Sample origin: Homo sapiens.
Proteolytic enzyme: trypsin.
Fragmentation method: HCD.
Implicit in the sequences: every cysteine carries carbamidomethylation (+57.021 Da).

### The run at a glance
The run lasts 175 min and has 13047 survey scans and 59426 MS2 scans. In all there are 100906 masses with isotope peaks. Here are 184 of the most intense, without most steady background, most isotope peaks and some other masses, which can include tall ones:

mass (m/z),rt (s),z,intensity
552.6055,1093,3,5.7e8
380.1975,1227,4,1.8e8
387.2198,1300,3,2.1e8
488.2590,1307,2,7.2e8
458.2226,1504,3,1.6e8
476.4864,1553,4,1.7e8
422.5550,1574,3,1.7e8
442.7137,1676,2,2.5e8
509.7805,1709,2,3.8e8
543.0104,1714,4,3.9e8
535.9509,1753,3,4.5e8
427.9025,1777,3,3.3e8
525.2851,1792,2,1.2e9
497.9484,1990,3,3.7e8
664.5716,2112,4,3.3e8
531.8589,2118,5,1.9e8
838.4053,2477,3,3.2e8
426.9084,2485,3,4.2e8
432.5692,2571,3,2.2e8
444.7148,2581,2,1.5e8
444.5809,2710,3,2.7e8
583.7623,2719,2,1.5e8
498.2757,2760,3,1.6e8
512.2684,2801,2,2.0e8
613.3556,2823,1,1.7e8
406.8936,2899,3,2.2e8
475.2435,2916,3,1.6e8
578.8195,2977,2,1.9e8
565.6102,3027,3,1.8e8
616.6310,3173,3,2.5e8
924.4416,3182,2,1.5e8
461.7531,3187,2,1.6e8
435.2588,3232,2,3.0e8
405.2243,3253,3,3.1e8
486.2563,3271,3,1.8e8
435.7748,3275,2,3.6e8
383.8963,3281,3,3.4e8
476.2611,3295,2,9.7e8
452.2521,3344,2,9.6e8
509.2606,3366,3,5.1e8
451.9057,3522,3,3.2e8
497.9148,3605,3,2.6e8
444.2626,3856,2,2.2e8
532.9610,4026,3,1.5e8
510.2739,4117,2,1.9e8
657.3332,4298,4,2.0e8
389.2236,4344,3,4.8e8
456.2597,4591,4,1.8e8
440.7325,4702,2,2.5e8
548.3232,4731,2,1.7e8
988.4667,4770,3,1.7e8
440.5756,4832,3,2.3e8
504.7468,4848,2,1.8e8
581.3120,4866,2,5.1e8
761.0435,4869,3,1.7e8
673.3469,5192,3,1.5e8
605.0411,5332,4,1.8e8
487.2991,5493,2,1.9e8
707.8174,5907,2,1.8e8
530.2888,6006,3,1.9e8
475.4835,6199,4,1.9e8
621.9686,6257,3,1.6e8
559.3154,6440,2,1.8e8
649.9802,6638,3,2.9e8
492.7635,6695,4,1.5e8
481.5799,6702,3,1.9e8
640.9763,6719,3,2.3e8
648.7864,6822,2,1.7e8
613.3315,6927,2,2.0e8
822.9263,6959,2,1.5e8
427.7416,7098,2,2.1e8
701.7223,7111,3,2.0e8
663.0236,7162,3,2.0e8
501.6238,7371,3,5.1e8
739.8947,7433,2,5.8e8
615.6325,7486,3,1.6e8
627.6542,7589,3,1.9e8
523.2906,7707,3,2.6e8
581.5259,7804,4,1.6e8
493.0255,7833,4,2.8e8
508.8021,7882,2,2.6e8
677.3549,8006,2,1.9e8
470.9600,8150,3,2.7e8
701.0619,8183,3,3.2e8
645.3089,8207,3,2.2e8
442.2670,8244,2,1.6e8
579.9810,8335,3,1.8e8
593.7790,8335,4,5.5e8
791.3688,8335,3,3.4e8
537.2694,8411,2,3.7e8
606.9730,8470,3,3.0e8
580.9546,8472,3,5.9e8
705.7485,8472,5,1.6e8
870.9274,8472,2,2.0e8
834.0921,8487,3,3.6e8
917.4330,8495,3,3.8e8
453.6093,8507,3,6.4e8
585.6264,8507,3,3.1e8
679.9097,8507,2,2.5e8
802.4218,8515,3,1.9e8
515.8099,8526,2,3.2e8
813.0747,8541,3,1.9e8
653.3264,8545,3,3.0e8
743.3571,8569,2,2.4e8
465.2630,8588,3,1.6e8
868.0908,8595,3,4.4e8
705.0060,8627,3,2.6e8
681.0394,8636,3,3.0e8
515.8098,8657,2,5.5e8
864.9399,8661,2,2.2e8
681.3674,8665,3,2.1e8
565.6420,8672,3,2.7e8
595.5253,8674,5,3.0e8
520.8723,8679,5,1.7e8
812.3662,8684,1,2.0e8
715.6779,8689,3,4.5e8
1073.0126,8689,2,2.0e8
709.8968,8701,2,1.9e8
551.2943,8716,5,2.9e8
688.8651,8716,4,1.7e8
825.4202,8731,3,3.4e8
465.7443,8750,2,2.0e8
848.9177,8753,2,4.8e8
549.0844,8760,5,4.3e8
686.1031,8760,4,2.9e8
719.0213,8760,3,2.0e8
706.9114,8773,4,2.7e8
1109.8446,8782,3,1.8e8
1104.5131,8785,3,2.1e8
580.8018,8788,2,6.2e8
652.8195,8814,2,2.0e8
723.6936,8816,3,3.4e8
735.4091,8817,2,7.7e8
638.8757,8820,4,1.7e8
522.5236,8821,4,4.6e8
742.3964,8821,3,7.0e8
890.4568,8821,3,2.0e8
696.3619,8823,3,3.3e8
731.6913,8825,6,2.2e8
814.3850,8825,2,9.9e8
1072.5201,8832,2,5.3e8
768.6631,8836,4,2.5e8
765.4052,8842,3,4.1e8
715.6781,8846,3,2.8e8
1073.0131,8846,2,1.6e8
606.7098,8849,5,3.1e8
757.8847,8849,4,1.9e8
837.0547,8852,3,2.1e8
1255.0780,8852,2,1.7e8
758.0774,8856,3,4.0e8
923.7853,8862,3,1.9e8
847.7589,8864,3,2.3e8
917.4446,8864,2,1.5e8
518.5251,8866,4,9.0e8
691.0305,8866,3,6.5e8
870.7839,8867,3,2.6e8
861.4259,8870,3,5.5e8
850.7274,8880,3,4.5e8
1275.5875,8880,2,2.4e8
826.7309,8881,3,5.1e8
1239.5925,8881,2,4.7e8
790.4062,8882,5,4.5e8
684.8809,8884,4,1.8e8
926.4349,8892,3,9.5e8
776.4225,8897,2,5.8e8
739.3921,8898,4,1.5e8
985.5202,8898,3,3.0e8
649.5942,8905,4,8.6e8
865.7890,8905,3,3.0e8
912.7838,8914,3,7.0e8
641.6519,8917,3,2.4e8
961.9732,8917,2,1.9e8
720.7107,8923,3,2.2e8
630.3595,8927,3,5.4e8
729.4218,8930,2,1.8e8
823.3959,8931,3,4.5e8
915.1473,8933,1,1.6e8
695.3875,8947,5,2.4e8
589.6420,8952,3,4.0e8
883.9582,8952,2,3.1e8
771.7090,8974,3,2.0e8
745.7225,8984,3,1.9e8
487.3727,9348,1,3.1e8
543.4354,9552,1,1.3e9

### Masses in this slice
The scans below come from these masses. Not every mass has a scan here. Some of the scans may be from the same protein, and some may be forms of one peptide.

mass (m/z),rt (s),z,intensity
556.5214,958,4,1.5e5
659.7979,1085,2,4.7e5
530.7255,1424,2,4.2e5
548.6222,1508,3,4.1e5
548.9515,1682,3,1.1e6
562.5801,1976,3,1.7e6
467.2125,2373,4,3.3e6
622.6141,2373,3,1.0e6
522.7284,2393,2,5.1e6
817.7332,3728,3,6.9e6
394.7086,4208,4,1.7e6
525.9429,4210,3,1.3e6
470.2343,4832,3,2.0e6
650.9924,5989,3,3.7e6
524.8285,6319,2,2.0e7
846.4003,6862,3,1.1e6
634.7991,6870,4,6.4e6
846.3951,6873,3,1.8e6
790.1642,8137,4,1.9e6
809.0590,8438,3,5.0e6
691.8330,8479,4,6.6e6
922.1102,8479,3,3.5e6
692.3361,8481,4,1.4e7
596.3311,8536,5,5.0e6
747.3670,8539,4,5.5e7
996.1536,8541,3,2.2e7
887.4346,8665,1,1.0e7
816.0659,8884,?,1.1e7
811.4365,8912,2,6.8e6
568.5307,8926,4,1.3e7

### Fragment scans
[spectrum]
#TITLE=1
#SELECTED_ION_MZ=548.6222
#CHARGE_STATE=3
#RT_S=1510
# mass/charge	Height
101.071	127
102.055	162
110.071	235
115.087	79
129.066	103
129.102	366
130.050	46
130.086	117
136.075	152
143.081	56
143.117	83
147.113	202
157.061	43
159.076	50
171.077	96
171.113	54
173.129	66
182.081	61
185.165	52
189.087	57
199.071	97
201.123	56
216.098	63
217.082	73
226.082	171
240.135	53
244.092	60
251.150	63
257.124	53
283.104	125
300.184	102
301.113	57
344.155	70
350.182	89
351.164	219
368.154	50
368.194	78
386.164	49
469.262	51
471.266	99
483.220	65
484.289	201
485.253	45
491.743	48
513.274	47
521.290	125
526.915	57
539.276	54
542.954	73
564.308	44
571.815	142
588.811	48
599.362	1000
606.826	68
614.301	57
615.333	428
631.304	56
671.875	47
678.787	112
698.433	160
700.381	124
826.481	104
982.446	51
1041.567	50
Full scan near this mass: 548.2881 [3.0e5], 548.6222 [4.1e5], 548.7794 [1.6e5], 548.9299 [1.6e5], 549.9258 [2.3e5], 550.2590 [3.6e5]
Sequence: ENGLSTSQQVPAQRK isolated at M+1
Reliability: 99%
Source protein: Protein spire homolog 1 (SPIRE1, Q08AE8)
Assigned peaks: 147.113 y1, 599.362 y5, 300.184 y5++, 698.433 y6, 826.481 y7, 1041.567 y9, 521.290 y9++, 571.815 y10++, 615.333 y11++, 671.875 y12++, 700.381 y13++, 244.092 b2, 301.113 b3, 129.102 y1-H2O, 130.086 y1-NH3, 469.262 y8-NH3++, 606.826 y11-NH3++, 226.082 b2-H2O, 283.104 b3-H2O, 483.220 b5-H2O, 102.055 a1, 216.098 a2, 143.117 internal GL-CO, 171.077 internal ST-H2O, 171.113 internal GL, 173.129 internal LS-CO, 189.087 internal ST, 201.123 internal LS, 257.124 internal QQ, 344.155 internal SQQ, 101.071 immonium Q

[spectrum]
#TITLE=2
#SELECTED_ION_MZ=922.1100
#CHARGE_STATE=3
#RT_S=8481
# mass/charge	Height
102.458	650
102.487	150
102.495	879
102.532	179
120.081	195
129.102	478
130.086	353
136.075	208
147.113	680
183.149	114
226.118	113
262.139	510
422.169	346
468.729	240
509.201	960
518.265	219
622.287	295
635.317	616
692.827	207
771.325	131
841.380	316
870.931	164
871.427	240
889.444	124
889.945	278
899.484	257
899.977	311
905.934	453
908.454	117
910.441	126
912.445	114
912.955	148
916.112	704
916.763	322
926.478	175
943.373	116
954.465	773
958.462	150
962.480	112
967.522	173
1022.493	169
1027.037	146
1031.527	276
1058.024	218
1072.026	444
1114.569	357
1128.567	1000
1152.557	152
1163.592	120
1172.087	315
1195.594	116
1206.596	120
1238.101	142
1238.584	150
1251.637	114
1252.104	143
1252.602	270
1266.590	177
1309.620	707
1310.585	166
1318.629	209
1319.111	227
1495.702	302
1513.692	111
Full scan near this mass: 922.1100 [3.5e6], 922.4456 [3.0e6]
Sequence: GTFRESYIPTVEDTYRQVISCDK
Reliability: 99%
Source protein: GTP-binding protein Di-Ras2 (DIRAS2, Q96HU8)
Assigned peaks: 147.113 y1, 262.139 y2, 422.169 y3, 509.201 y4, 622.287 y5, 635.317 y10++, 692.827 y11++, 1513.692 y12, 905.934 y15++, 962.480 y16++, 841.380 b7, 954.465 b8, 1152.557 b10, 1251.637 b11, 1495.702 b13, 958.462 b16++, 1022.493 b17++, 1072.026 b18++, 1128.567 b19++, 1172.087 b20++, 1252.104 b21++, 1309.620 b22++, 129.102 y1-H2O, 130.086 y1-NH3, 1252.602 y10-NH3, 468.729 b8-H2O++, 926.478 a8, 916.112 prec-H2O+++, 120.081 immonium F, 136.075 immonium Y

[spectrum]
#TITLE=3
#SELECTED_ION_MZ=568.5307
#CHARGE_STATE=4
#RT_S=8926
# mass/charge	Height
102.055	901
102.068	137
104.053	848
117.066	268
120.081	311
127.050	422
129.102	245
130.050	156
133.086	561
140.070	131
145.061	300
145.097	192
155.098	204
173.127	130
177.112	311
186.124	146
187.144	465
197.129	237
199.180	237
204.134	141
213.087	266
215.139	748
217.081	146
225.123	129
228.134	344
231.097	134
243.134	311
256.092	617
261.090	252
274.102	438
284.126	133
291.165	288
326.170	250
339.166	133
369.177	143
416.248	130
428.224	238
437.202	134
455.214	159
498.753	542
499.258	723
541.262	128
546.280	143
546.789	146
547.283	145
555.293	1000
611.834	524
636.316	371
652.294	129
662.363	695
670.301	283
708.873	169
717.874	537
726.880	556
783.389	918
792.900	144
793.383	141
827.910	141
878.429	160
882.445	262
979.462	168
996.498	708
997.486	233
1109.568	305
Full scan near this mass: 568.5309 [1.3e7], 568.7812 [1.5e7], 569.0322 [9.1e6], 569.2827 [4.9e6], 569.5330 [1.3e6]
Sequence: GSELETAMETLINVFHAHSGK
Reliability: 99%
Source protein: Protein S100-A1 (S100A1, P23297)
Assigned peaks: 204.134 y2, 291.165 y3, 428.224 y4, 499.258 y5, 636.316 y6, 783.389 y7, 882.445 y8, 996.498 y9, 498.753 y9++, 1109.568 y10, 555.293 y10++, 611.834 y11++, 662.363 y12++, 726.880 y13++, 827.910 y15++, 878.429 y16++, 145.061 b2, 274.102 b3, 129.102 y1-H2O, 186.124 y2-H2O, 979.462 y9-NH3, 546.280 y10-H2O++, 546.789 y10-NH3++, 717.874 y13-H2O++, 127.050 b2-H2O, 256.092 b3-H2O, 369.177 b4-H2O, 670.301 b7-H2O, 117.066 a2, 187.144 internal TL-CO, 197.129 internal TL-H2O, 213.087 internal ET-H2O, 215.139 internal TL, 217.081 internal SE, 225.123 internal EL-H2O, 228.134 internal IN, 231.097 internal ET, 243.134 internal EL, 261.090 internal ME, 102.055 immonium E, 104.053 immonium M, 120.081 immonium F

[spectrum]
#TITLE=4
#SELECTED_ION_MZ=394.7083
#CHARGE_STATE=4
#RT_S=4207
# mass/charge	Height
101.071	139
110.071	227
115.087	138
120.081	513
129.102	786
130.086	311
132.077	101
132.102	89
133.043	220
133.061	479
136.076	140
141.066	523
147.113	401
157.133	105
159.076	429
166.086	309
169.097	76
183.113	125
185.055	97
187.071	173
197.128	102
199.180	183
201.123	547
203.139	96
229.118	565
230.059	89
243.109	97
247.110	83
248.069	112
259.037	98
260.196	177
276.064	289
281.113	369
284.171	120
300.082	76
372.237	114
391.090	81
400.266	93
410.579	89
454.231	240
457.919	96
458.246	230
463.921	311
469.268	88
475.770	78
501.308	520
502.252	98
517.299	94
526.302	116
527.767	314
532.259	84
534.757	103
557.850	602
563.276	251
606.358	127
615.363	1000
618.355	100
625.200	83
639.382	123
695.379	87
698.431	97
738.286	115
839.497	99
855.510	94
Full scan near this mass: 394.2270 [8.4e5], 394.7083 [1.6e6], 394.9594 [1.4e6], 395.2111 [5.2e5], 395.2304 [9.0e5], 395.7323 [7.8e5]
Sequence: ADCDISRLKEQLK
Reliability: 99%
Source protein: Myosin phosphatase Rho-interacting protein (MPRIP, Q6WCQ1)
Assigned peaks: 147.113 y1, 260.196 y2, 517.299 y4, 501.308 y8++, 557.850 y9++, 372.237 y9+++, 615.363 y10++, 410.579 y10+++, 695.379 y11++, 463.921 y11+++, 187.071 b2, 129.102 y1-H2O, 130.086 y1-NH3, 606.358 y10-H2O++, 159.076 a2, 391.090 internal DCD, 101.071 immonium Q, 133.043 immonium C(cam)

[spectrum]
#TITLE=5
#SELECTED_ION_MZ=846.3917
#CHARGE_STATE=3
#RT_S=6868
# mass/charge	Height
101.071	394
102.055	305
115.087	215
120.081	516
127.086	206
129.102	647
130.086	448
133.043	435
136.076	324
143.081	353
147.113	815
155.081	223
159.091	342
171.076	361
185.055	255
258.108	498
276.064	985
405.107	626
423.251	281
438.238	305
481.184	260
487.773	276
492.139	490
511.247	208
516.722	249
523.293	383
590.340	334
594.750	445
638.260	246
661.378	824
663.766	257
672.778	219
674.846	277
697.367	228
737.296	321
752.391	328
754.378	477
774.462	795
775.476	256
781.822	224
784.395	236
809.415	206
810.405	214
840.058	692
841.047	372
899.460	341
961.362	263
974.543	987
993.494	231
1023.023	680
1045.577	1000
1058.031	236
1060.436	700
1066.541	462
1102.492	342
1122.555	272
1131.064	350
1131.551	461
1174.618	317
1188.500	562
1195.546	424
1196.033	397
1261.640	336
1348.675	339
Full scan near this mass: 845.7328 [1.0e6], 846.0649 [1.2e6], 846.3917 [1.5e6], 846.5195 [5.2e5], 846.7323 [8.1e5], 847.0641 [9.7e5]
Sequence: CDESPSREVQSSEAEALARTWK isolated at M+1
Reliability: 99%
Source protein: GTP-binding protein Di-Ras2 (DIRAS2, Q96HU8)
Assigned peaks: 147.113 y1, 590.340 y4, 661.378 y5, 774.462 y6, 423.251 y7++, 974.543 y8, 487.773 y8++, 1045.577 y9, 523.293 y9++, 1174.618 y10, 1261.640 y11, 1348.675 y12, 674.846 y12++, 1023.023 y18++, 1066.541 y19++, 1131.064 y20++, 754.378 y20+++, 276.064 b2, 405.107 b3, 492.139 b4, 961.362 b8, 481.184 b8++, 1060.436 b9, 1188.500 b10, 594.750 b10++, 638.260 b11++, 781.822 b14++, 1102.492 b20++, 1195.546 b21++, 129.102 y1-H2O, 130.086 y1-NH3, 1058.031 y19-NH3++, 1122.555 y20-NH3++, 672.778 b12-H2O++, 737.296 b13-H2O++, 133.043 a1, 840.058 prec-H2O+++, 697.367 internal PSREVQ, 101.071 immonium Q, 102.055 immonium E, 159.091 immonium W

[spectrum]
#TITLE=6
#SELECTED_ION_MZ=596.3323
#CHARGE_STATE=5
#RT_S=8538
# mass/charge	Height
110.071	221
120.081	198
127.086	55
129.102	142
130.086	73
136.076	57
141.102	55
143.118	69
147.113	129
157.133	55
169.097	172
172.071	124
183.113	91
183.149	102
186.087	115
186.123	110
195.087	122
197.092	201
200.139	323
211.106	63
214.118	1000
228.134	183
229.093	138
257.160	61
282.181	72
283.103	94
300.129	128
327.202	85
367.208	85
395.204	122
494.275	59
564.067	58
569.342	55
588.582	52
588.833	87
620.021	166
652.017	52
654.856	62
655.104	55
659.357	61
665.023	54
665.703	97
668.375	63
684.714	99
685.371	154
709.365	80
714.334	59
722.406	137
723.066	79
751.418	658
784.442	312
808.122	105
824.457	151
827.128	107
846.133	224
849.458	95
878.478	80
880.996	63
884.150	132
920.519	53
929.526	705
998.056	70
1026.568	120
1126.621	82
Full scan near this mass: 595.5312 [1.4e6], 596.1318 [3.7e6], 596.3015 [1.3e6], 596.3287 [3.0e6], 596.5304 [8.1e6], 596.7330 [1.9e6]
Sequence: VNINGGAVSLGHPIGMSGARIVGHLTHALK isolated at M+1
Reliability: 95%
Next best: VNIN[Deamidated]GGAVSLGHPIGMSGARIVGHLTHALK [5%]
Source protein: Acetyl-CoA acetyltransferase, mitochondrial (ACAT1, P24752)
Assigned peaks, taking the likeliest candidate: 147.113 y1, 569.342 y5, 824.457 y16++, 880.996 y17++, 929.526 y18++, 620.021 y18+++, 998.056 y19++, 665.703 y19+++, 1026.568 y20++, 684.714 y20+++, 722.406 y21+++, 1126.621 y22++, 751.418 y22+++, 784.442 y23+++, 808.122 y24+++, 827.128 y25+++, 846.133 y26+++, 884.150 y27+++, 214.118 b2, 327.202 b3, 129.102 y1-H2O, 130.086 y1-NH3, 920.519 y18-H2O++, 197.092 b2-NH3, 186.123 a2, 172.071 internal NG, 186.087 internal GGA, 195.087 internal GH, 200.139 internal NI-CO, 228.134 internal NI, 229.093 internal NGG, 300.129 internal NGGA, 395.204 internal SLGH, 110.071 immonium H

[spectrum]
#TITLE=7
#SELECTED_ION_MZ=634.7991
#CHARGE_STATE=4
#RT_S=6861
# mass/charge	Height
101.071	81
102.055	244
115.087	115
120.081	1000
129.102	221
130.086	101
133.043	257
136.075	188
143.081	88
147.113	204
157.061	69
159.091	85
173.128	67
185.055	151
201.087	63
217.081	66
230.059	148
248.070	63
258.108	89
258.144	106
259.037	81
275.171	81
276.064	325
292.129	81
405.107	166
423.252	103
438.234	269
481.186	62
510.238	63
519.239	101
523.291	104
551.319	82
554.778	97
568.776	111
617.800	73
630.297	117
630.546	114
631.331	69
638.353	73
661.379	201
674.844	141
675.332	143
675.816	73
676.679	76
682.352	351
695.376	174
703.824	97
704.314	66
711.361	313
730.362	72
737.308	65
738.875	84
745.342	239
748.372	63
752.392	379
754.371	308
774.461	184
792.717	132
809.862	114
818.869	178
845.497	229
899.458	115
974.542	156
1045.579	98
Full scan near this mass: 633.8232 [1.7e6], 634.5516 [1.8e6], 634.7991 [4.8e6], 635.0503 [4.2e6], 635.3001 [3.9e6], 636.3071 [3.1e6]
Sequence: CDESPSREVQSSEAEALARTWK
Reliability: 99%
Source protein: GTP-binding protein Di-Ras2 (DIRAS2, Q96HU8)
Assigned peaks: 147.113 y1, 661.379 y5, 774.461 y6, 845.497 y7, 423.252 y7++, 974.542 y8, 1045.579 y9, 523.291 y9++, 631.331 y11++, 674.844 y12++, 738.875 y13++, 682.352 y18+++, 711.361 y19+++, 754.371 y20+++, 792.717 y21+++, 276.064 b2, 405.107 b3, 481.186 b8++, 129.102 y1-H2O, 130.086 y1-NH3, 730.362 y13-NH3++, 133.043 a1, 248.070 a2, 630.297 prec-H2O++++, 630.546 prec-NH3++++, 201.087 internal EA, 217.081 internal ES, 101.071 immonium Q, 102.055 immonium E, 159.091 immonium W

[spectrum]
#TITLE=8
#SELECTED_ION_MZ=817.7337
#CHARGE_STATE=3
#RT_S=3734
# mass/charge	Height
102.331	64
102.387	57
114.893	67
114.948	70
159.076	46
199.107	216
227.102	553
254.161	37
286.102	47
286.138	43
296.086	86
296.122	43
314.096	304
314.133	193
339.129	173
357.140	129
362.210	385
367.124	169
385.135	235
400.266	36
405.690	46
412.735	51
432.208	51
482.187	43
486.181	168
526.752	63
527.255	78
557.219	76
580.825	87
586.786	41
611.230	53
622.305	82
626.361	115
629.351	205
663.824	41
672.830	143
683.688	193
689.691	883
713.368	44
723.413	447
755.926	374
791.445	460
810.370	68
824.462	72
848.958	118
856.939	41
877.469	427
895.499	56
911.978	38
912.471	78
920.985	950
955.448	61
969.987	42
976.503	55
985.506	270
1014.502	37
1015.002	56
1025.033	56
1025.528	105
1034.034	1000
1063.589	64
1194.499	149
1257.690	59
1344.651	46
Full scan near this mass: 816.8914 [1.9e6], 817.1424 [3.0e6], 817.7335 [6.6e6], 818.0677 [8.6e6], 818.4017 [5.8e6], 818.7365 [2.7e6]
Sequence: no confident match

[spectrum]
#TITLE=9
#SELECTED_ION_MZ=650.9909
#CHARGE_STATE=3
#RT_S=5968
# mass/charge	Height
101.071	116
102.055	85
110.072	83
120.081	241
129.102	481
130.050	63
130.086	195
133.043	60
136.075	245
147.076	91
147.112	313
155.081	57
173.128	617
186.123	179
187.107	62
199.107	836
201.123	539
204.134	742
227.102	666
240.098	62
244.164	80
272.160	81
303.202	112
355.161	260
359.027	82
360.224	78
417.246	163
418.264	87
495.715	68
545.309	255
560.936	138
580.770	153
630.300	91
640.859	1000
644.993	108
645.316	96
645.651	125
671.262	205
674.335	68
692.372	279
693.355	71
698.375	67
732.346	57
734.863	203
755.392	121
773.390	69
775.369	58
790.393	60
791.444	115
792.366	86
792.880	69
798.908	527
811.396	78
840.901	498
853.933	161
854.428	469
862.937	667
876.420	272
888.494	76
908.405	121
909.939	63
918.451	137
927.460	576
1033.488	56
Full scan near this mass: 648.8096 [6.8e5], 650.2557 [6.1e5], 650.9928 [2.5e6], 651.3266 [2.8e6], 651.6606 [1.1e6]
Sequence: PEQSNDYRVAVFGAGGVGK
Reliability: 99%
Source protein: GTP-binding protein Di-Ras2 (DIRAS2, Q96HU8)
Assigned peaks: 147.112 y1, 204.134 y2, 303.202 y3, 360.224 y4, 417.246 y5, 545.309 y7, 692.372 y8, 791.444 y9, 640.859 y13++, 698.375 y14++, 755.392 y15++, 798.908 y16++, 862.937 y17++, 927.460 y18++, 227.102 b2, 355.161 b3, 671.262 b6, 495.715 b8++, 580.770 b10++, 630.300 b11++, 732.346 b13++, 129.102 y1-H2O, 130.086 y1-NH3, 186.123 y2-H2O, 187.107 y2-NH3, 790.393 y16-NH3++, 853.933 y17-H2O++, 854.428 y17-NH3++, 918.451 y18-H2O++, 199.107 a2, 644.993 prec-H2O+++, 645.316 prec-NH3+++, 101.071 immonium Q, 102.055 immonium E, 120.081 immonium F, 136.075 immonium Y, 645.651 prec-NH3+++ M+1

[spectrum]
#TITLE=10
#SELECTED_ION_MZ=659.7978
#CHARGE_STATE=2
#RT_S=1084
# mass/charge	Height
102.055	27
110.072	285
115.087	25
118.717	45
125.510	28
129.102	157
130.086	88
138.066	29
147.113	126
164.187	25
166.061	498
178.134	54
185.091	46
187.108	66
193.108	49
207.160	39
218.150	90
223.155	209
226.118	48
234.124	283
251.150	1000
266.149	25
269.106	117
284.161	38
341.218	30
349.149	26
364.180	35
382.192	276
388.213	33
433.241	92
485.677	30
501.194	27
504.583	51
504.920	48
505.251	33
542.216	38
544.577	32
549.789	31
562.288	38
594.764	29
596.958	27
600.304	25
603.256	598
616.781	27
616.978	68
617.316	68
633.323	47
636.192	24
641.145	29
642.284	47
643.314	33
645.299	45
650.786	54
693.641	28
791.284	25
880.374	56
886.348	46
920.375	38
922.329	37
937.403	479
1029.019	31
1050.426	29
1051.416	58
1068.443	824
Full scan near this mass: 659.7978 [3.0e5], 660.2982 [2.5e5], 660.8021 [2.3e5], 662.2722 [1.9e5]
Sequence: IHMGSCAENTAK
Reliability: 99%
Source protein: Acetyl-CoA acetyltransferase, mitochondrial (ACAT1, P24752)
Assigned peaks: 147.113 y1, 218.150 y2, 433.241 y4, 562.288 y5, 633.323 y6, 880.374 y8, 937.403 y9, 1068.443 y10, 603.256 y11++, 251.150 b2, 382.192 b3, 886.348 b8, 129.102 y1-H2O, 130.086 y1-NH3, 920.375 y9-NH3, 1050.426 y10-H2O, 1051.416 y10-NH3, 364.180 b3-H2O, 542.216 b10-H2O++, 223.155 a2, 650.786 prec-H2O++, 269.106 internal HM, 102.055 immonium E, 110.072 immonium H

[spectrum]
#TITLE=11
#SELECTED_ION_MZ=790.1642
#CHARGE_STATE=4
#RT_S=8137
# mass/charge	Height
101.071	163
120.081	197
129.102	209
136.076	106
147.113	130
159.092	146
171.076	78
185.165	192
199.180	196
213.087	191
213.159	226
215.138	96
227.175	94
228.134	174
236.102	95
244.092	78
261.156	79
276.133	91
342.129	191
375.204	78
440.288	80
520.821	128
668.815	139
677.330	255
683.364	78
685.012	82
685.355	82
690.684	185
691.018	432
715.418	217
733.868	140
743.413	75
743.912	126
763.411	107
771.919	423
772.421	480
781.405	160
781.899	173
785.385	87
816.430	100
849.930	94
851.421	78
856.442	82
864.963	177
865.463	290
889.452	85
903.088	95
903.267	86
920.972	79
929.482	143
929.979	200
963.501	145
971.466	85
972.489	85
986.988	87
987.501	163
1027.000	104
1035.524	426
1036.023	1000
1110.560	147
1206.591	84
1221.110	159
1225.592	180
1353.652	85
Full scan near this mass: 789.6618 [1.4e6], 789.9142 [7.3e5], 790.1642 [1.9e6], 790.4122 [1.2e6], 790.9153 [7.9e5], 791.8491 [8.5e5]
Sequence: no peptide assigned
Several fragments fit a peptide of similar m/z: LLQDFFNGRDLNK (2+, m/z 790.41): 147.113 y1, 227.175 b2, 261.156 y2, 816.430 y7, 963.501 y8, 1206.591 b10, 1225.592 y10, 1353.652 y11

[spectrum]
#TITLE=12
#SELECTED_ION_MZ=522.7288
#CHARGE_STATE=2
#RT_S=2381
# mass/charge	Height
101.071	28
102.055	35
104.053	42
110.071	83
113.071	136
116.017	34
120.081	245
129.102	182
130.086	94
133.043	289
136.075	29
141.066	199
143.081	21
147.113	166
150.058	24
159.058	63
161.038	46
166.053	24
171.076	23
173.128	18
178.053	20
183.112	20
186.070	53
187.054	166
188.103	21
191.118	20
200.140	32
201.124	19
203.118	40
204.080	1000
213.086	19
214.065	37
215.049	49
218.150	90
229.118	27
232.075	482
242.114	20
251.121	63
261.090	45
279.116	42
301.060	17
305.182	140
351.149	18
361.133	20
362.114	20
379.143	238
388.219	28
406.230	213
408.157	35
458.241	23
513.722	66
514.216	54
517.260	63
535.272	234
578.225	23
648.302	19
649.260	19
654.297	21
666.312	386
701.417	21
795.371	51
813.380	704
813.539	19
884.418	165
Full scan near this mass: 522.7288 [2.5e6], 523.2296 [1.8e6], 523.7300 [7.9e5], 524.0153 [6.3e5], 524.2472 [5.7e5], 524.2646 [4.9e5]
Sequence: CAFMETSAK
Reliability: 99%
Source protein: GTP-binding protein Di-Ras2 (DIRAS2, Q96HU8) (or a close relative)
Assigned peaks: 147.113 y1, 218.150 y2, 305.182 y3, 406.230 y4, 535.272 y5, 666.312 y6, 813.380 y7, 884.418 y8, 232.075 b2, 379.143 b3, 129.102 y1-H2O, 130.086 y1-NH3, 200.140 y2-H2O, 201.124 y2-NH3, 388.219 y4-H2O, 517.260 y5-H2O, 648.302 y6-H2O, 795.371 y7-H2O, 214.065 b2-H2O, 361.133 b3-H2O, 133.043 a1, 204.080 a2, 351.149 a3, 513.722 prec-H2O++, 514.216 prec-NH3++, 251.121 internal FM-CO, 261.090 internal ME, 279.116 internal FM, 408.157 internal FME, 102.055 immonium E, 104.053 immonium M, 120.081 immonium F

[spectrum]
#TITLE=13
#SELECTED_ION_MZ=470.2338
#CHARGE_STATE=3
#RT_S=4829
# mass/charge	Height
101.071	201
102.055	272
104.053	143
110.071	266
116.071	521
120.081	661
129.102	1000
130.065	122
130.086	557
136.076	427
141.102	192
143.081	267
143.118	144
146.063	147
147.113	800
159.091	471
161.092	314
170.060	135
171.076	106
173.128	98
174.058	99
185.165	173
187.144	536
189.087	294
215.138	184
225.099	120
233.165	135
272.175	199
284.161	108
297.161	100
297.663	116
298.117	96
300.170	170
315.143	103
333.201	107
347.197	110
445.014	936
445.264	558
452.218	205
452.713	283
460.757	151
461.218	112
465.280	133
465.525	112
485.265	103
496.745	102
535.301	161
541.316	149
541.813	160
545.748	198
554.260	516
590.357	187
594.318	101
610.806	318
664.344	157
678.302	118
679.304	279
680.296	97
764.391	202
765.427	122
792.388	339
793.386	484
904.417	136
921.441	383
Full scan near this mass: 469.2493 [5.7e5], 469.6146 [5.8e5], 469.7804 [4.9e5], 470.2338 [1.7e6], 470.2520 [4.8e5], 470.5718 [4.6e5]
Sequence: STLWQEEMRTK
Reliability: 99%
Source protein: Myosin phosphatase Rho-interacting protein (MPRIP, Q6WCQ1)
Assigned peaks: 147.113 y1, 535.301 y4, 664.344 y5, 793.386 y6, 921.441 y7, 554.260 y8++, 610.806 y9++, 189.087 b2, 129.102 y1-H2O, 130.086 y1-NH3, 116.071 y2-NH3++, 904.417 y7-NH3, 452.218 y7-H2O++, 452.713 y7-NH3++, 545.748 y8-NH3++, 171.076 b2-H2O, 284.161 b3-H2O, 161.092 a2, 101.071 immonium Q, 102.055 immonium E, 104.053 immonium M, 159.091 immonium W

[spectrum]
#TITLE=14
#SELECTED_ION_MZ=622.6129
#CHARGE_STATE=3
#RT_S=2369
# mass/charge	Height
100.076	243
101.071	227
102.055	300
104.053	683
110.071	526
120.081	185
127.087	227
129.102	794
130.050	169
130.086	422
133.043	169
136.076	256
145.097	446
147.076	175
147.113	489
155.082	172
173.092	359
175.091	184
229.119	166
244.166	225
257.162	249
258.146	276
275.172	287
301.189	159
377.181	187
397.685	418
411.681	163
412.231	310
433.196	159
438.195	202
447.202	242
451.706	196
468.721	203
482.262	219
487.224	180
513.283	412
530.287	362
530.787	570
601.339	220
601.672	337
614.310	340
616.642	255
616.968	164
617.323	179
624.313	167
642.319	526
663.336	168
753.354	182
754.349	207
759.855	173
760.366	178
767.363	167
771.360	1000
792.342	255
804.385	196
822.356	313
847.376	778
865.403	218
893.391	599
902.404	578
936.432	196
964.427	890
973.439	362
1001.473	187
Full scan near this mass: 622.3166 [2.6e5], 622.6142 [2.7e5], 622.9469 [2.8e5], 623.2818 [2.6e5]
Sequence: ATCERGFAAMEETHQK
Reliability: 99%
Source protein: Myosin phosphatase Rho-interacting protein (MPRIP, Q6WCQ1)
Assigned peaks: 147.113 y1, 275.172 y2, 412.231 y3, 513.283 y4, 642.319 y5, 771.360 y6, 902.404 y7, 451.706 y7++, 973.439 y8, 487.224 y8++, 767.363 y13++, 847.376 y14++, 173.092 b2, 822.356 b7, 411.681 b7++, 893.391 b8, 447.202 b8++, 964.427 b9, 129.102 y1-H2O, 130.086 y1-NH3, 257.162 y2-H2O, 258.146 y2-NH3, 624.313 y5-H2O, 753.354 y6-H2O, 377.181 y6-H2O++, 155.082 b2-H2O, 438.195 b8-H2O++, 145.097 a2, 865.403 a8, 936.432 a9, 101.071 immonium Q, 102.055 immonium E, 104.053 immonium M, 110.071 immonium H, 120.081 immonium F, 133.043 immonium C(cam)

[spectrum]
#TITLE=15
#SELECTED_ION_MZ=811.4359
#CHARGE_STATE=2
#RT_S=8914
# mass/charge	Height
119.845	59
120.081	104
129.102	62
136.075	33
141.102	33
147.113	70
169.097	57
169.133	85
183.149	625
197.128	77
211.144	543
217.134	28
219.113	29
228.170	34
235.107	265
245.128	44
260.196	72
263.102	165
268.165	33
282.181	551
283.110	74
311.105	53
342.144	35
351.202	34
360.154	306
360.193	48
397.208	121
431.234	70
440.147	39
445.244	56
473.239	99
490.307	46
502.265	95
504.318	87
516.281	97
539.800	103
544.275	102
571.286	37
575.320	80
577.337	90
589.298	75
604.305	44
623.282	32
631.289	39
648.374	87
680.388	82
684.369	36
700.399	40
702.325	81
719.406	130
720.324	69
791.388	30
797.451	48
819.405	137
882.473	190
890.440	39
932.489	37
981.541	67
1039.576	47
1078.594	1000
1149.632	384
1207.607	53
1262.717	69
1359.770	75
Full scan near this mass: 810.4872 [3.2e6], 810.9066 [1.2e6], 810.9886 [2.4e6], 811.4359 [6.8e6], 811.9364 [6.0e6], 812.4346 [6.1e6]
Sequence: DFPIAPVYAASMVLK
Reliability: 99%
Source protein: Acetyl-CoA acetyltransferase, mitochondrial (ACAT1, P24752)
Assigned peaks: 147.113 y1, 260.196 y2, 490.307 y4, 577.337 y5, 648.374 y6, 719.406 y7, 882.473 y8, 981.541 y9, 1078.594 y10, 539.800 y10++, 1149.632 y11, 575.320 y11++, 1262.717 y12, 1359.770 y13, 680.388 y13++, 263.102 b2, 360.154 b3, 473.239 b4, 544.275 b5, 129.102 y1-H2O, 351.202 y7-H2O++, 342.144 b3-H2O, 235.107 a2, 445.244 a4, 516.281 a5, 141.102 internal AP-CO, 169.097 internal AP, 169.133 internal PV-CO, 183.149 internal PI-CO, 197.128 internal PV, 211.144 internal PI, 217.134 internal FP-CO, 245.128 internal FP, 268.165 internal APV, 282.181 internal PIA, 360.193 internal PVY, 431.234 internal SMVL, 502.265 internal PVYAA, 589.298 internal PVYAAS, 120.081 immonium F, 136.075 immonium Y

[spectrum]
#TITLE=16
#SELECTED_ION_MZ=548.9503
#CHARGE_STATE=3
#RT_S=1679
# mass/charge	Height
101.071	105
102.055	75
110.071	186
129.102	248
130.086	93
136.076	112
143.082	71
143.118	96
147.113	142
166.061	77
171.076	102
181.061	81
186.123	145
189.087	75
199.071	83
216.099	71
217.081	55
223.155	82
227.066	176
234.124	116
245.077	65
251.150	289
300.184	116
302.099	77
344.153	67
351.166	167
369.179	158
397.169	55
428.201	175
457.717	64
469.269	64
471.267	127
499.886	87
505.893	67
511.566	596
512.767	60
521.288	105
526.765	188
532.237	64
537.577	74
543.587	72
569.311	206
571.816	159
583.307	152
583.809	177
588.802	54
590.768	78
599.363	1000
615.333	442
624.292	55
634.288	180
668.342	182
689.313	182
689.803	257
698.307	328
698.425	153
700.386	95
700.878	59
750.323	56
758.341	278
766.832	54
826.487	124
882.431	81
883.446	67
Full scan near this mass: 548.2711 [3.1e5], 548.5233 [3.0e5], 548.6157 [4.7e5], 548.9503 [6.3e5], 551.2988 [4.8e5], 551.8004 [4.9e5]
Sequence: EN[Deamidated]GLSTSQQVPAQRK isolated at M+1
Reliability: 90%
Source protein: Protein spire homolog 1 (SPIRE1, Q08AE8)
Assigned peaks: 147.113 y1, 599.363 y5, 300.184 y5++, 698.425 y6, 826.487 y7, 521.288 y9++, 571.816 y10++, 615.333 y11++, 700.386 y13++, 245.077 b2, 302.099 b3, 129.102 y1-H2O, 130.086 y1-NH3, 469.269 y8-NH3++, 227.066 b2-H2O, 397.169 b4-H2O, 102.055 a1, 217.081 a2, 101.071 immonium Q

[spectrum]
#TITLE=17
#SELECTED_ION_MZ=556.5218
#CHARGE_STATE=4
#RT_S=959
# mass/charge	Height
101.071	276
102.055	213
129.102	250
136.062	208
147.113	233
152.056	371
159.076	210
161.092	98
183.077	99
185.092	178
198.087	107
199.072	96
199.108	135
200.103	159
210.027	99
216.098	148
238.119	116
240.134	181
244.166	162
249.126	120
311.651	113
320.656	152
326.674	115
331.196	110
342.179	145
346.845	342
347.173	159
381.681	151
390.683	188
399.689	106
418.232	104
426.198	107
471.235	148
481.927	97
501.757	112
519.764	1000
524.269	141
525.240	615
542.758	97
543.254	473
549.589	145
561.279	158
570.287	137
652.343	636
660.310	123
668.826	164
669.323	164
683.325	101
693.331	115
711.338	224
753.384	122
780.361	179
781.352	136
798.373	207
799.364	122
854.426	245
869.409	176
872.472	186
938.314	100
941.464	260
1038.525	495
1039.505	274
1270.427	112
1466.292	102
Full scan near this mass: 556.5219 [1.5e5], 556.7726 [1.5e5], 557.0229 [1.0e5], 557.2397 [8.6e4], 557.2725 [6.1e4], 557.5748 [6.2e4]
Sequence: EERQPASAQSTPSTTPHSSPK
Reliability: 99%
Source protein: Putative monooxygenase p33MONOX (KIAA1191, Q96A73)
Assigned peaks: 147.113 y1, 244.166 y2, 331.196 y3, 418.232 y4, 652.343 y6, 326.674 y6++, 753.384 y7, 854.426 y8, 941.464 y9, 471.235 y9++, 1038.525 y10, 519.764 y10++, 346.845 y10+++, 570.287 y11++, 543.254 b4, 320.656 b5++, 711.338 b6, 798.373 b7, 399.689 b7++, 869.409 b8, 542.758 b10++, 129.102 y1-H2O, 561.279 y11-H2O++, 668.826 y13-H2O++, 669.323 y13-NH3++, 525.240 b4-H2O, 311.651 b5-H2O++, 693.331 b6-H2O, 347.173 b6-H2O++, 780.361 b7-H2O, 781.352 b7-NH3, 390.683 b7-H2O++, 426.198 b8-H2O++, 102.055 a1, 159.076 internal AS, 185.092 internal PS, 198.087 internal QS-H2O, 199.108 internal TP, 200.103 internal AQ, 216.098 internal QS, 101.071 immonium Q

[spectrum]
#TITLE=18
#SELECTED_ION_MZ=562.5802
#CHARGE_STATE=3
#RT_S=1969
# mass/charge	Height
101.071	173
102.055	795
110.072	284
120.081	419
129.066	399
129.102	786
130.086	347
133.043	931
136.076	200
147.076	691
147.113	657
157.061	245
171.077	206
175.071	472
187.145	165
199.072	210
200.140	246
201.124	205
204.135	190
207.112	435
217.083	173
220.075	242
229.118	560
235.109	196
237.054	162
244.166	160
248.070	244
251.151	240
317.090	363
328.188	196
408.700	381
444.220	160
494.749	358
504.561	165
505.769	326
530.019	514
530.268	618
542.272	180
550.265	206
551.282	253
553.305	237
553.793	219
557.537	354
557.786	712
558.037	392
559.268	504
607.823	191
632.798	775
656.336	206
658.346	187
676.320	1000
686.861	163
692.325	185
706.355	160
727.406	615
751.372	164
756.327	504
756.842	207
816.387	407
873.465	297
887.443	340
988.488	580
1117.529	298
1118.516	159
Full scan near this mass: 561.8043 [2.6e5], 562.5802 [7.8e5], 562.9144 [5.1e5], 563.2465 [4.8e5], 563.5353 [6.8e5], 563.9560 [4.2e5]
Sequence: SSCSFETCPRPTEK
Reliability: 99%
Source protein: Myosin phosphatase Rho-interacting protein (MPRIP, Q6WCQ1)
Assigned peaks: 147.113 y1, 727.406 y6, 887.443 y7, 444.220 y7++, 988.488 y8, 494.749 y8++, 1117.529 y9, 559.268 y9++, 632.798 y10++, 676.320 y11++, 756.327 y12++, 504.561 y12+++, 175.071 b2, 129.102 y1-H2O, 130.086 y1-NH3, 229.118 y4-NH3++, 550.265 y9-H2O++, 157.061 b2-H2O, 317.090 b3-H2O, 147.076 a2, 207.112 internal SF-CO, 220.075 internal SC-CO, 235.109 internal SF, 248.070 internal SC, 102.055 immonium E, 120.081 immonium F, 133.043 immonium C(cam)

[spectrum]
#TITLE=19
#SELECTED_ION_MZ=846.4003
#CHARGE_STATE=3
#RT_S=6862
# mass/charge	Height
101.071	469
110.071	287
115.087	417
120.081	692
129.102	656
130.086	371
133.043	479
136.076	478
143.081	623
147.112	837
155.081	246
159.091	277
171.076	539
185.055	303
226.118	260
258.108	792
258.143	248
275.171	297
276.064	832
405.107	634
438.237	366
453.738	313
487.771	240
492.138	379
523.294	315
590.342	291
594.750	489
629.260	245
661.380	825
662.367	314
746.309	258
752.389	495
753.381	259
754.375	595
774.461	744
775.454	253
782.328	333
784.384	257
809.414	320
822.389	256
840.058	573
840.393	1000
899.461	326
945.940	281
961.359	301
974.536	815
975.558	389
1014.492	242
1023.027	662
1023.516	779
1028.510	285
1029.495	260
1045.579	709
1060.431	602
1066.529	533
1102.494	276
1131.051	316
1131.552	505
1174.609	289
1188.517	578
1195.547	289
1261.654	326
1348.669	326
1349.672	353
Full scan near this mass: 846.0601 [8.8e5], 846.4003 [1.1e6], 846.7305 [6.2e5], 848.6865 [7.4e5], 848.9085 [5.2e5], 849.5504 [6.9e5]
Sequence: CDESPSREVQSSEAEALARTWK isolated at M+1
Reliability: 90%
Source protein: GTP-binding protein Di-Ras2 (DIRAS2, Q96HU8)
Assigned peaks: 147.112 y1, 590.342 y4, 661.380 y5, 774.461 y6, 974.536 y8, 487.771 y8++, 1045.579 y9, 523.294 y9++, 1174.609 y10, 1261.654 y11, 1348.669 y12, 1023.027 y18++, 1066.529 y19++, 1131.051 y20++, 754.375 y20+++, 276.064 b2, 405.107 b3, 492.138 b4, 961.359 b8, 1060.431 b9, 1188.517 b10, 594.750 b10++, 746.309 b13++, 1102.494 b20++, 1195.547 b21++, 129.102 y1-H2O, 130.086 y1-NH3, 1014.492 y18-NH3++, 629.260 b11-H2O++, 133.043 a1, 840.058 prec-H2O+++, 840.393 prec-NH3+++, 101.071 immonium Q, 159.091 immonium W, 1131.552 y20++ M+1, 1349.672 y12 M+1

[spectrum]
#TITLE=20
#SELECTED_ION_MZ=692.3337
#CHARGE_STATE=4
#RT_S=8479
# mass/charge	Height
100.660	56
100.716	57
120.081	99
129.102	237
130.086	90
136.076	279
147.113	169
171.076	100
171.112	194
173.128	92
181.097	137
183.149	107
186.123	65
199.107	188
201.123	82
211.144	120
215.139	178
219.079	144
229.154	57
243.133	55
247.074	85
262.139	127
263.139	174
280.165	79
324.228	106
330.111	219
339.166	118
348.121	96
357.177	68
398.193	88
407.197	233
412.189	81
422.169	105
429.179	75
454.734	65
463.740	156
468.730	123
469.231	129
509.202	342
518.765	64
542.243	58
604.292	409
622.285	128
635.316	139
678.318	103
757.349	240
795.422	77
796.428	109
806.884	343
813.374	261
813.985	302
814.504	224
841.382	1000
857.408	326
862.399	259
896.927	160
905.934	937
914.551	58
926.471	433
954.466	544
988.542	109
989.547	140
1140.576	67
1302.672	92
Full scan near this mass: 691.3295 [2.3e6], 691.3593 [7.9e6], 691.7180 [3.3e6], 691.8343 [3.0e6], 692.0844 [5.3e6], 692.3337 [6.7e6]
Sequence: GTFRESYIPTVEDTYRQVISCDK isolated at M+2
Reliability: 99%
Source protein: GTP-binding protein Di-Ras2 (DIRAS2, Q96HU8)
Assigned peaks: 147.113 y1, 262.139 y2, 422.169 y3, 509.202 y4, 622.285 y5, 635.316 y10++, 757.349 y12++, 806.884 y13++, 857.408 y14++, 905.934 y15++, 604.292 y15+++, 678.318 b6, 841.382 b7, 954.466 b8, 129.102 y1-H2O, 130.086 y1-NH3, 896.927 y15-H2O++, 412.189 b7-H2O++, 468.730 b8-H2O++, 926.471 a8, 171.112 internal PT-CO, 173.128 internal TV-CO, 181.097 internal PT-H2O, 183.149 internal IP-CO, 199.107 internal PT, 201.123 internal TV, 211.144 internal IP, 542.243 internal PTVED, 120.081 immonium F, 136.076 immonium Y, 469.231 b8-H2O++ M+1

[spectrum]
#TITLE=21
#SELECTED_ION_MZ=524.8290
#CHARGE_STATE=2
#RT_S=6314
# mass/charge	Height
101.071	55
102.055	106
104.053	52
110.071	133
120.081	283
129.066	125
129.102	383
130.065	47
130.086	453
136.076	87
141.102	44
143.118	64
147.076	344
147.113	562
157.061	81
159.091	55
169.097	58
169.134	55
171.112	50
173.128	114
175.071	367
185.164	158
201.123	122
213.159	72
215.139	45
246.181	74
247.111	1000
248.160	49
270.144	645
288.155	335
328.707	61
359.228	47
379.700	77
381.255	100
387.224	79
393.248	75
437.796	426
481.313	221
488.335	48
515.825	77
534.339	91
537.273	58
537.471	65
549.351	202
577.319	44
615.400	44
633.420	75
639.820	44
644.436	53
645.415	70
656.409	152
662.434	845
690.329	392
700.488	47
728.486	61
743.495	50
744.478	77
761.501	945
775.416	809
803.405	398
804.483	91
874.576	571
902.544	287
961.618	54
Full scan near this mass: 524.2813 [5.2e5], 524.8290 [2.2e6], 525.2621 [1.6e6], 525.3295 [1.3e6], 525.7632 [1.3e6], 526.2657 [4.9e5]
Sequence: SSLVLRFVK
Reliability: 99%
Source protein: GTP-binding protein Di-Ras2 (DIRAS2, Q96HU8) (or a close relative)
Assigned peaks: 147.113 y1, 246.181 y2, 393.248 y3, 549.351 y4, 662.434 y5, 761.501 y6, 381.255 y6++, 437.796 y7++, 961.618 y8, 481.313 y8++, 175.071 b2, 288.155 b3, 387.224 b4, 656.409 b6, 328.707 b6++, 902.544 b8, 129.102 y1-H2O, 130.086 y1-NH3, 744.478 y6-NH3, 157.061 b2-H2O, 270.144 b3-H2O, 147.076 a2, 359.228 a4, 515.825 prec-H2O++, 173.128 internal SL-CO, 185.164 internal LV-CO, 201.123 internal SL, 213.159 internal LV, 120.081 immonium F

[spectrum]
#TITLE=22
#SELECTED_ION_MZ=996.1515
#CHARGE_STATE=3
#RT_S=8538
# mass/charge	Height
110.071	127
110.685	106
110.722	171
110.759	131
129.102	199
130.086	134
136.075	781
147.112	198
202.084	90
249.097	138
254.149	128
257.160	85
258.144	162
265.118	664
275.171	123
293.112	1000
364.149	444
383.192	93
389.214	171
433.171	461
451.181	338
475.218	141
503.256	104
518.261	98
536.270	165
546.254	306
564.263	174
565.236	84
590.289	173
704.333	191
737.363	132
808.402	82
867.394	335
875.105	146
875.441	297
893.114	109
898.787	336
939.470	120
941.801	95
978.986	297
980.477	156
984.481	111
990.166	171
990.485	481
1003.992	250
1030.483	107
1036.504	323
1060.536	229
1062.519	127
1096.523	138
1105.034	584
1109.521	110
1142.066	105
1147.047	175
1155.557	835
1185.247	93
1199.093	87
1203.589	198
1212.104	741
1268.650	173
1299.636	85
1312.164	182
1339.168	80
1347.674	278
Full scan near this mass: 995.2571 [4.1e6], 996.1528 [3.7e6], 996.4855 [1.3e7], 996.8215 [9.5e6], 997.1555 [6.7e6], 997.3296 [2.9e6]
Sequence: YEASILTHDSSIRYLQEIYNSNNQK
Reliability: 99%
Source protein: Fibrinogen gamma chain (FGG, P02679)
Assigned peaks: 147.112 y1, 275.171 y2, 389.214 y3, 503.256 y4, 590.289 y5, 704.333 y6, 867.394 y7, 980.477 y8, 1109.521 y9, 978.986 y16++, 1036.504 y17++, 1105.034 y18++, 1155.557 y19++, 1212.104 y20++, 1268.650 y21++, 1312.164 y22++, 875.105 y22+++, 1347.674 y23++, 898.787 y23+++, 941.801 y24+++, 293.112 b2, 364.149 b3, 451.181 b4, 564.263 b5, 1030.483 b9, 737.363 b13++, 875.441 b15++, 939.470 b16++, 1003.992 b17++, 1060.536 b18++, 1142.066 b19++, 1199.093 b20++, 1299.636 b22++, 129.102 y1-H2O, 130.086 y1-NH3, 257.160 y2-H2O, 258.144 y2-NH3, 1096.523 y18-NH3++, 1147.047 y19-NH3++, 1203.589 y20-NH3++, 1339.168 y23-NH3++, 433.171 b4-H2O, 546.254 b5-H2O, 265.118 a2, 536.270 a5, 990.485 prec-NH3+++, 202.084 internal NS, 110.071 immonium H, 136.075 immonium Y

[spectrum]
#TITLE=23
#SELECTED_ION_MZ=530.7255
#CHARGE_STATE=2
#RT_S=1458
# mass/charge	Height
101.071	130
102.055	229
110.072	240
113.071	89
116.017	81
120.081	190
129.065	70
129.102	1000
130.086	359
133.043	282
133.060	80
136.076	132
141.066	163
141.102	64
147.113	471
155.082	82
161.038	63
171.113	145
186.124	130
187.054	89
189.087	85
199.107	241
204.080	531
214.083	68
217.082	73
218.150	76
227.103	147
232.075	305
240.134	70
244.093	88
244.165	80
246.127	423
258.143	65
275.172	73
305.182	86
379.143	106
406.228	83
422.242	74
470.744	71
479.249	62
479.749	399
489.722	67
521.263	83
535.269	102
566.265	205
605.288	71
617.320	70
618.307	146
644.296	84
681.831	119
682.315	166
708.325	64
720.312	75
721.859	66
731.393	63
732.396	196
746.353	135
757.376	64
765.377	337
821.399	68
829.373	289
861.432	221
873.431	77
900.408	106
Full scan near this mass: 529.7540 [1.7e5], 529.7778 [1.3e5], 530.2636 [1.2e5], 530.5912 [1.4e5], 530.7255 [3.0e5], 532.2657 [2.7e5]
Compared with scan 12, the neutral mass is about 15.99 Da heavier. Recurring here: that scan's b2, b3, y1, y2, y3, y4 and y5. Moved by the same mass: scan 12's y6 to 682.315, y7 to 829.373, y8 to 900.408.
Sequence: CAFM[Oxidation]ETSAK
Reliability: 99%
Source protein: GTP-binding protein Di-Ras2 (DIRAS2, Q96HU8) (or a close relative)
Assigned peaks: 147.113 y1, 218.150 y2, 305.182 y3, 406.228 y4, 535.269 y5, 682.315 y6, 829.373 y7, 900.408 y8, 232.075 b2, 379.143 b3, 129.102 y1-H2O, 130.086 y1-NH3, 618.307 y6-CH4SO, 765.377 y7-CH4SO, 133.043 a1, 204.080 a2, 102.055 immonium E, 120.081 immonium F

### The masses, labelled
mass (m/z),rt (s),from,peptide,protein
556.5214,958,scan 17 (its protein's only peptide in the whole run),EERQPASAQSTPSTTPHSSPK,KIAA1191 (rests on one peptide)
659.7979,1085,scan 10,IHMGSCAENTAK,ACAT1
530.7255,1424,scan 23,CAFM[Oxidation]ETSAK,DIRAS2 (or a close relative)
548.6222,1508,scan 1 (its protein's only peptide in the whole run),ENGLSTSQQVPAQRK isolated at M+1,SPIRE1 (rests on one peptide)
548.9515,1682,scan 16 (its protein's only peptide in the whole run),EN[Deamidated]GLSTSQQVPAQRK isolated at M+1,SPIRE1 (rests on one peptide)
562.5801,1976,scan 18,SSCSFETCPRPTEK,MPRIP
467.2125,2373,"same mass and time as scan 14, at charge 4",ATCERGFAAMEETHQK,MPRIP
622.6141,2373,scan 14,ATCERGFAAMEETHQK,MPRIP
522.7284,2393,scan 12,CAFMETSAK,DIRAS2 (or a close relative)
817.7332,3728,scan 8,unassigned,-
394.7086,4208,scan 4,ADCDISRLKEQLK,MPRIP
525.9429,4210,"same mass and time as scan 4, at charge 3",ADCDISRLKEQLK,MPRIP
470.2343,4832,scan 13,STLWQEEMRTK,MPRIP
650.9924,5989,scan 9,PEQSNDYRVAVFGAGGVGK,DIRAS2
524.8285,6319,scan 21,SSLVLRFVK,DIRAS2 (or a close relative)
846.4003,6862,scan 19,CDESPSREVQSSEAEALARTWK isolated at M+1,DIRAS2
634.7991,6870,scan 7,CDESPSREVQSSEAEALARTWK,DIRAS2
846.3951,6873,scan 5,CDESPSREVQSSEAEALARTWK isolated at M+1,DIRAS2
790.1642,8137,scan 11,unassigned,-
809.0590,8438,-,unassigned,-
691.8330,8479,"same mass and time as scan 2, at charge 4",GTFRESYIPTVEDTYRQVISCDK,DIRAS2
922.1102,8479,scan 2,GTFRESYIPTVEDTYRQVISCDK,DIRAS2
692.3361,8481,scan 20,GTFRESYIPTVEDTYRQVISCDK isolated at M+2,DIRAS2
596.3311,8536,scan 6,VNINGGAVSLGHPIGMSGARIVGHLTHALK isolated at M+1,ACAT1
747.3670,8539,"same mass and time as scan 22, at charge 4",YEASILTHDSSIRYLQEIYNSNNQK,FGG
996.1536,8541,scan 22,YEASILTHDSSIRYLQEIYNSNNQK,FGG
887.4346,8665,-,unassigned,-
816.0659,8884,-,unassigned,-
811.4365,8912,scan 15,DFPIAPVYAASMVLK,ACAT1
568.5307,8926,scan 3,GSELETAMETLINVFHAHSGK,S100A1

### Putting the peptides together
- Scans 2, 5, 7, 9, 12, 19, 20, 21 and 23: 5 peptides of GTP-binding protein Di-Ras2 (DIRAS2, Q96HU8). These scans cover residues 2-52 and 123-153 of its 199 residues. 2 of the peptides could also come from a close relative.
- Scans 4, 13, 14 and 18: 4 peptides of Myosin phosphatase Rho-interacting protein (MPRIP, Q6WCQ1). These scans cover residues 201-211, 501-514, 722-737 and 955-967 of its 1025 residues.
- Scans 6, 10 and 15: 3 peptides of Acetyl-CoA acetyltransferase, mitochondrial (ACAT1, P24752). These scans cover residues 191-202, 324-338 and 374-403 of its 427 residues.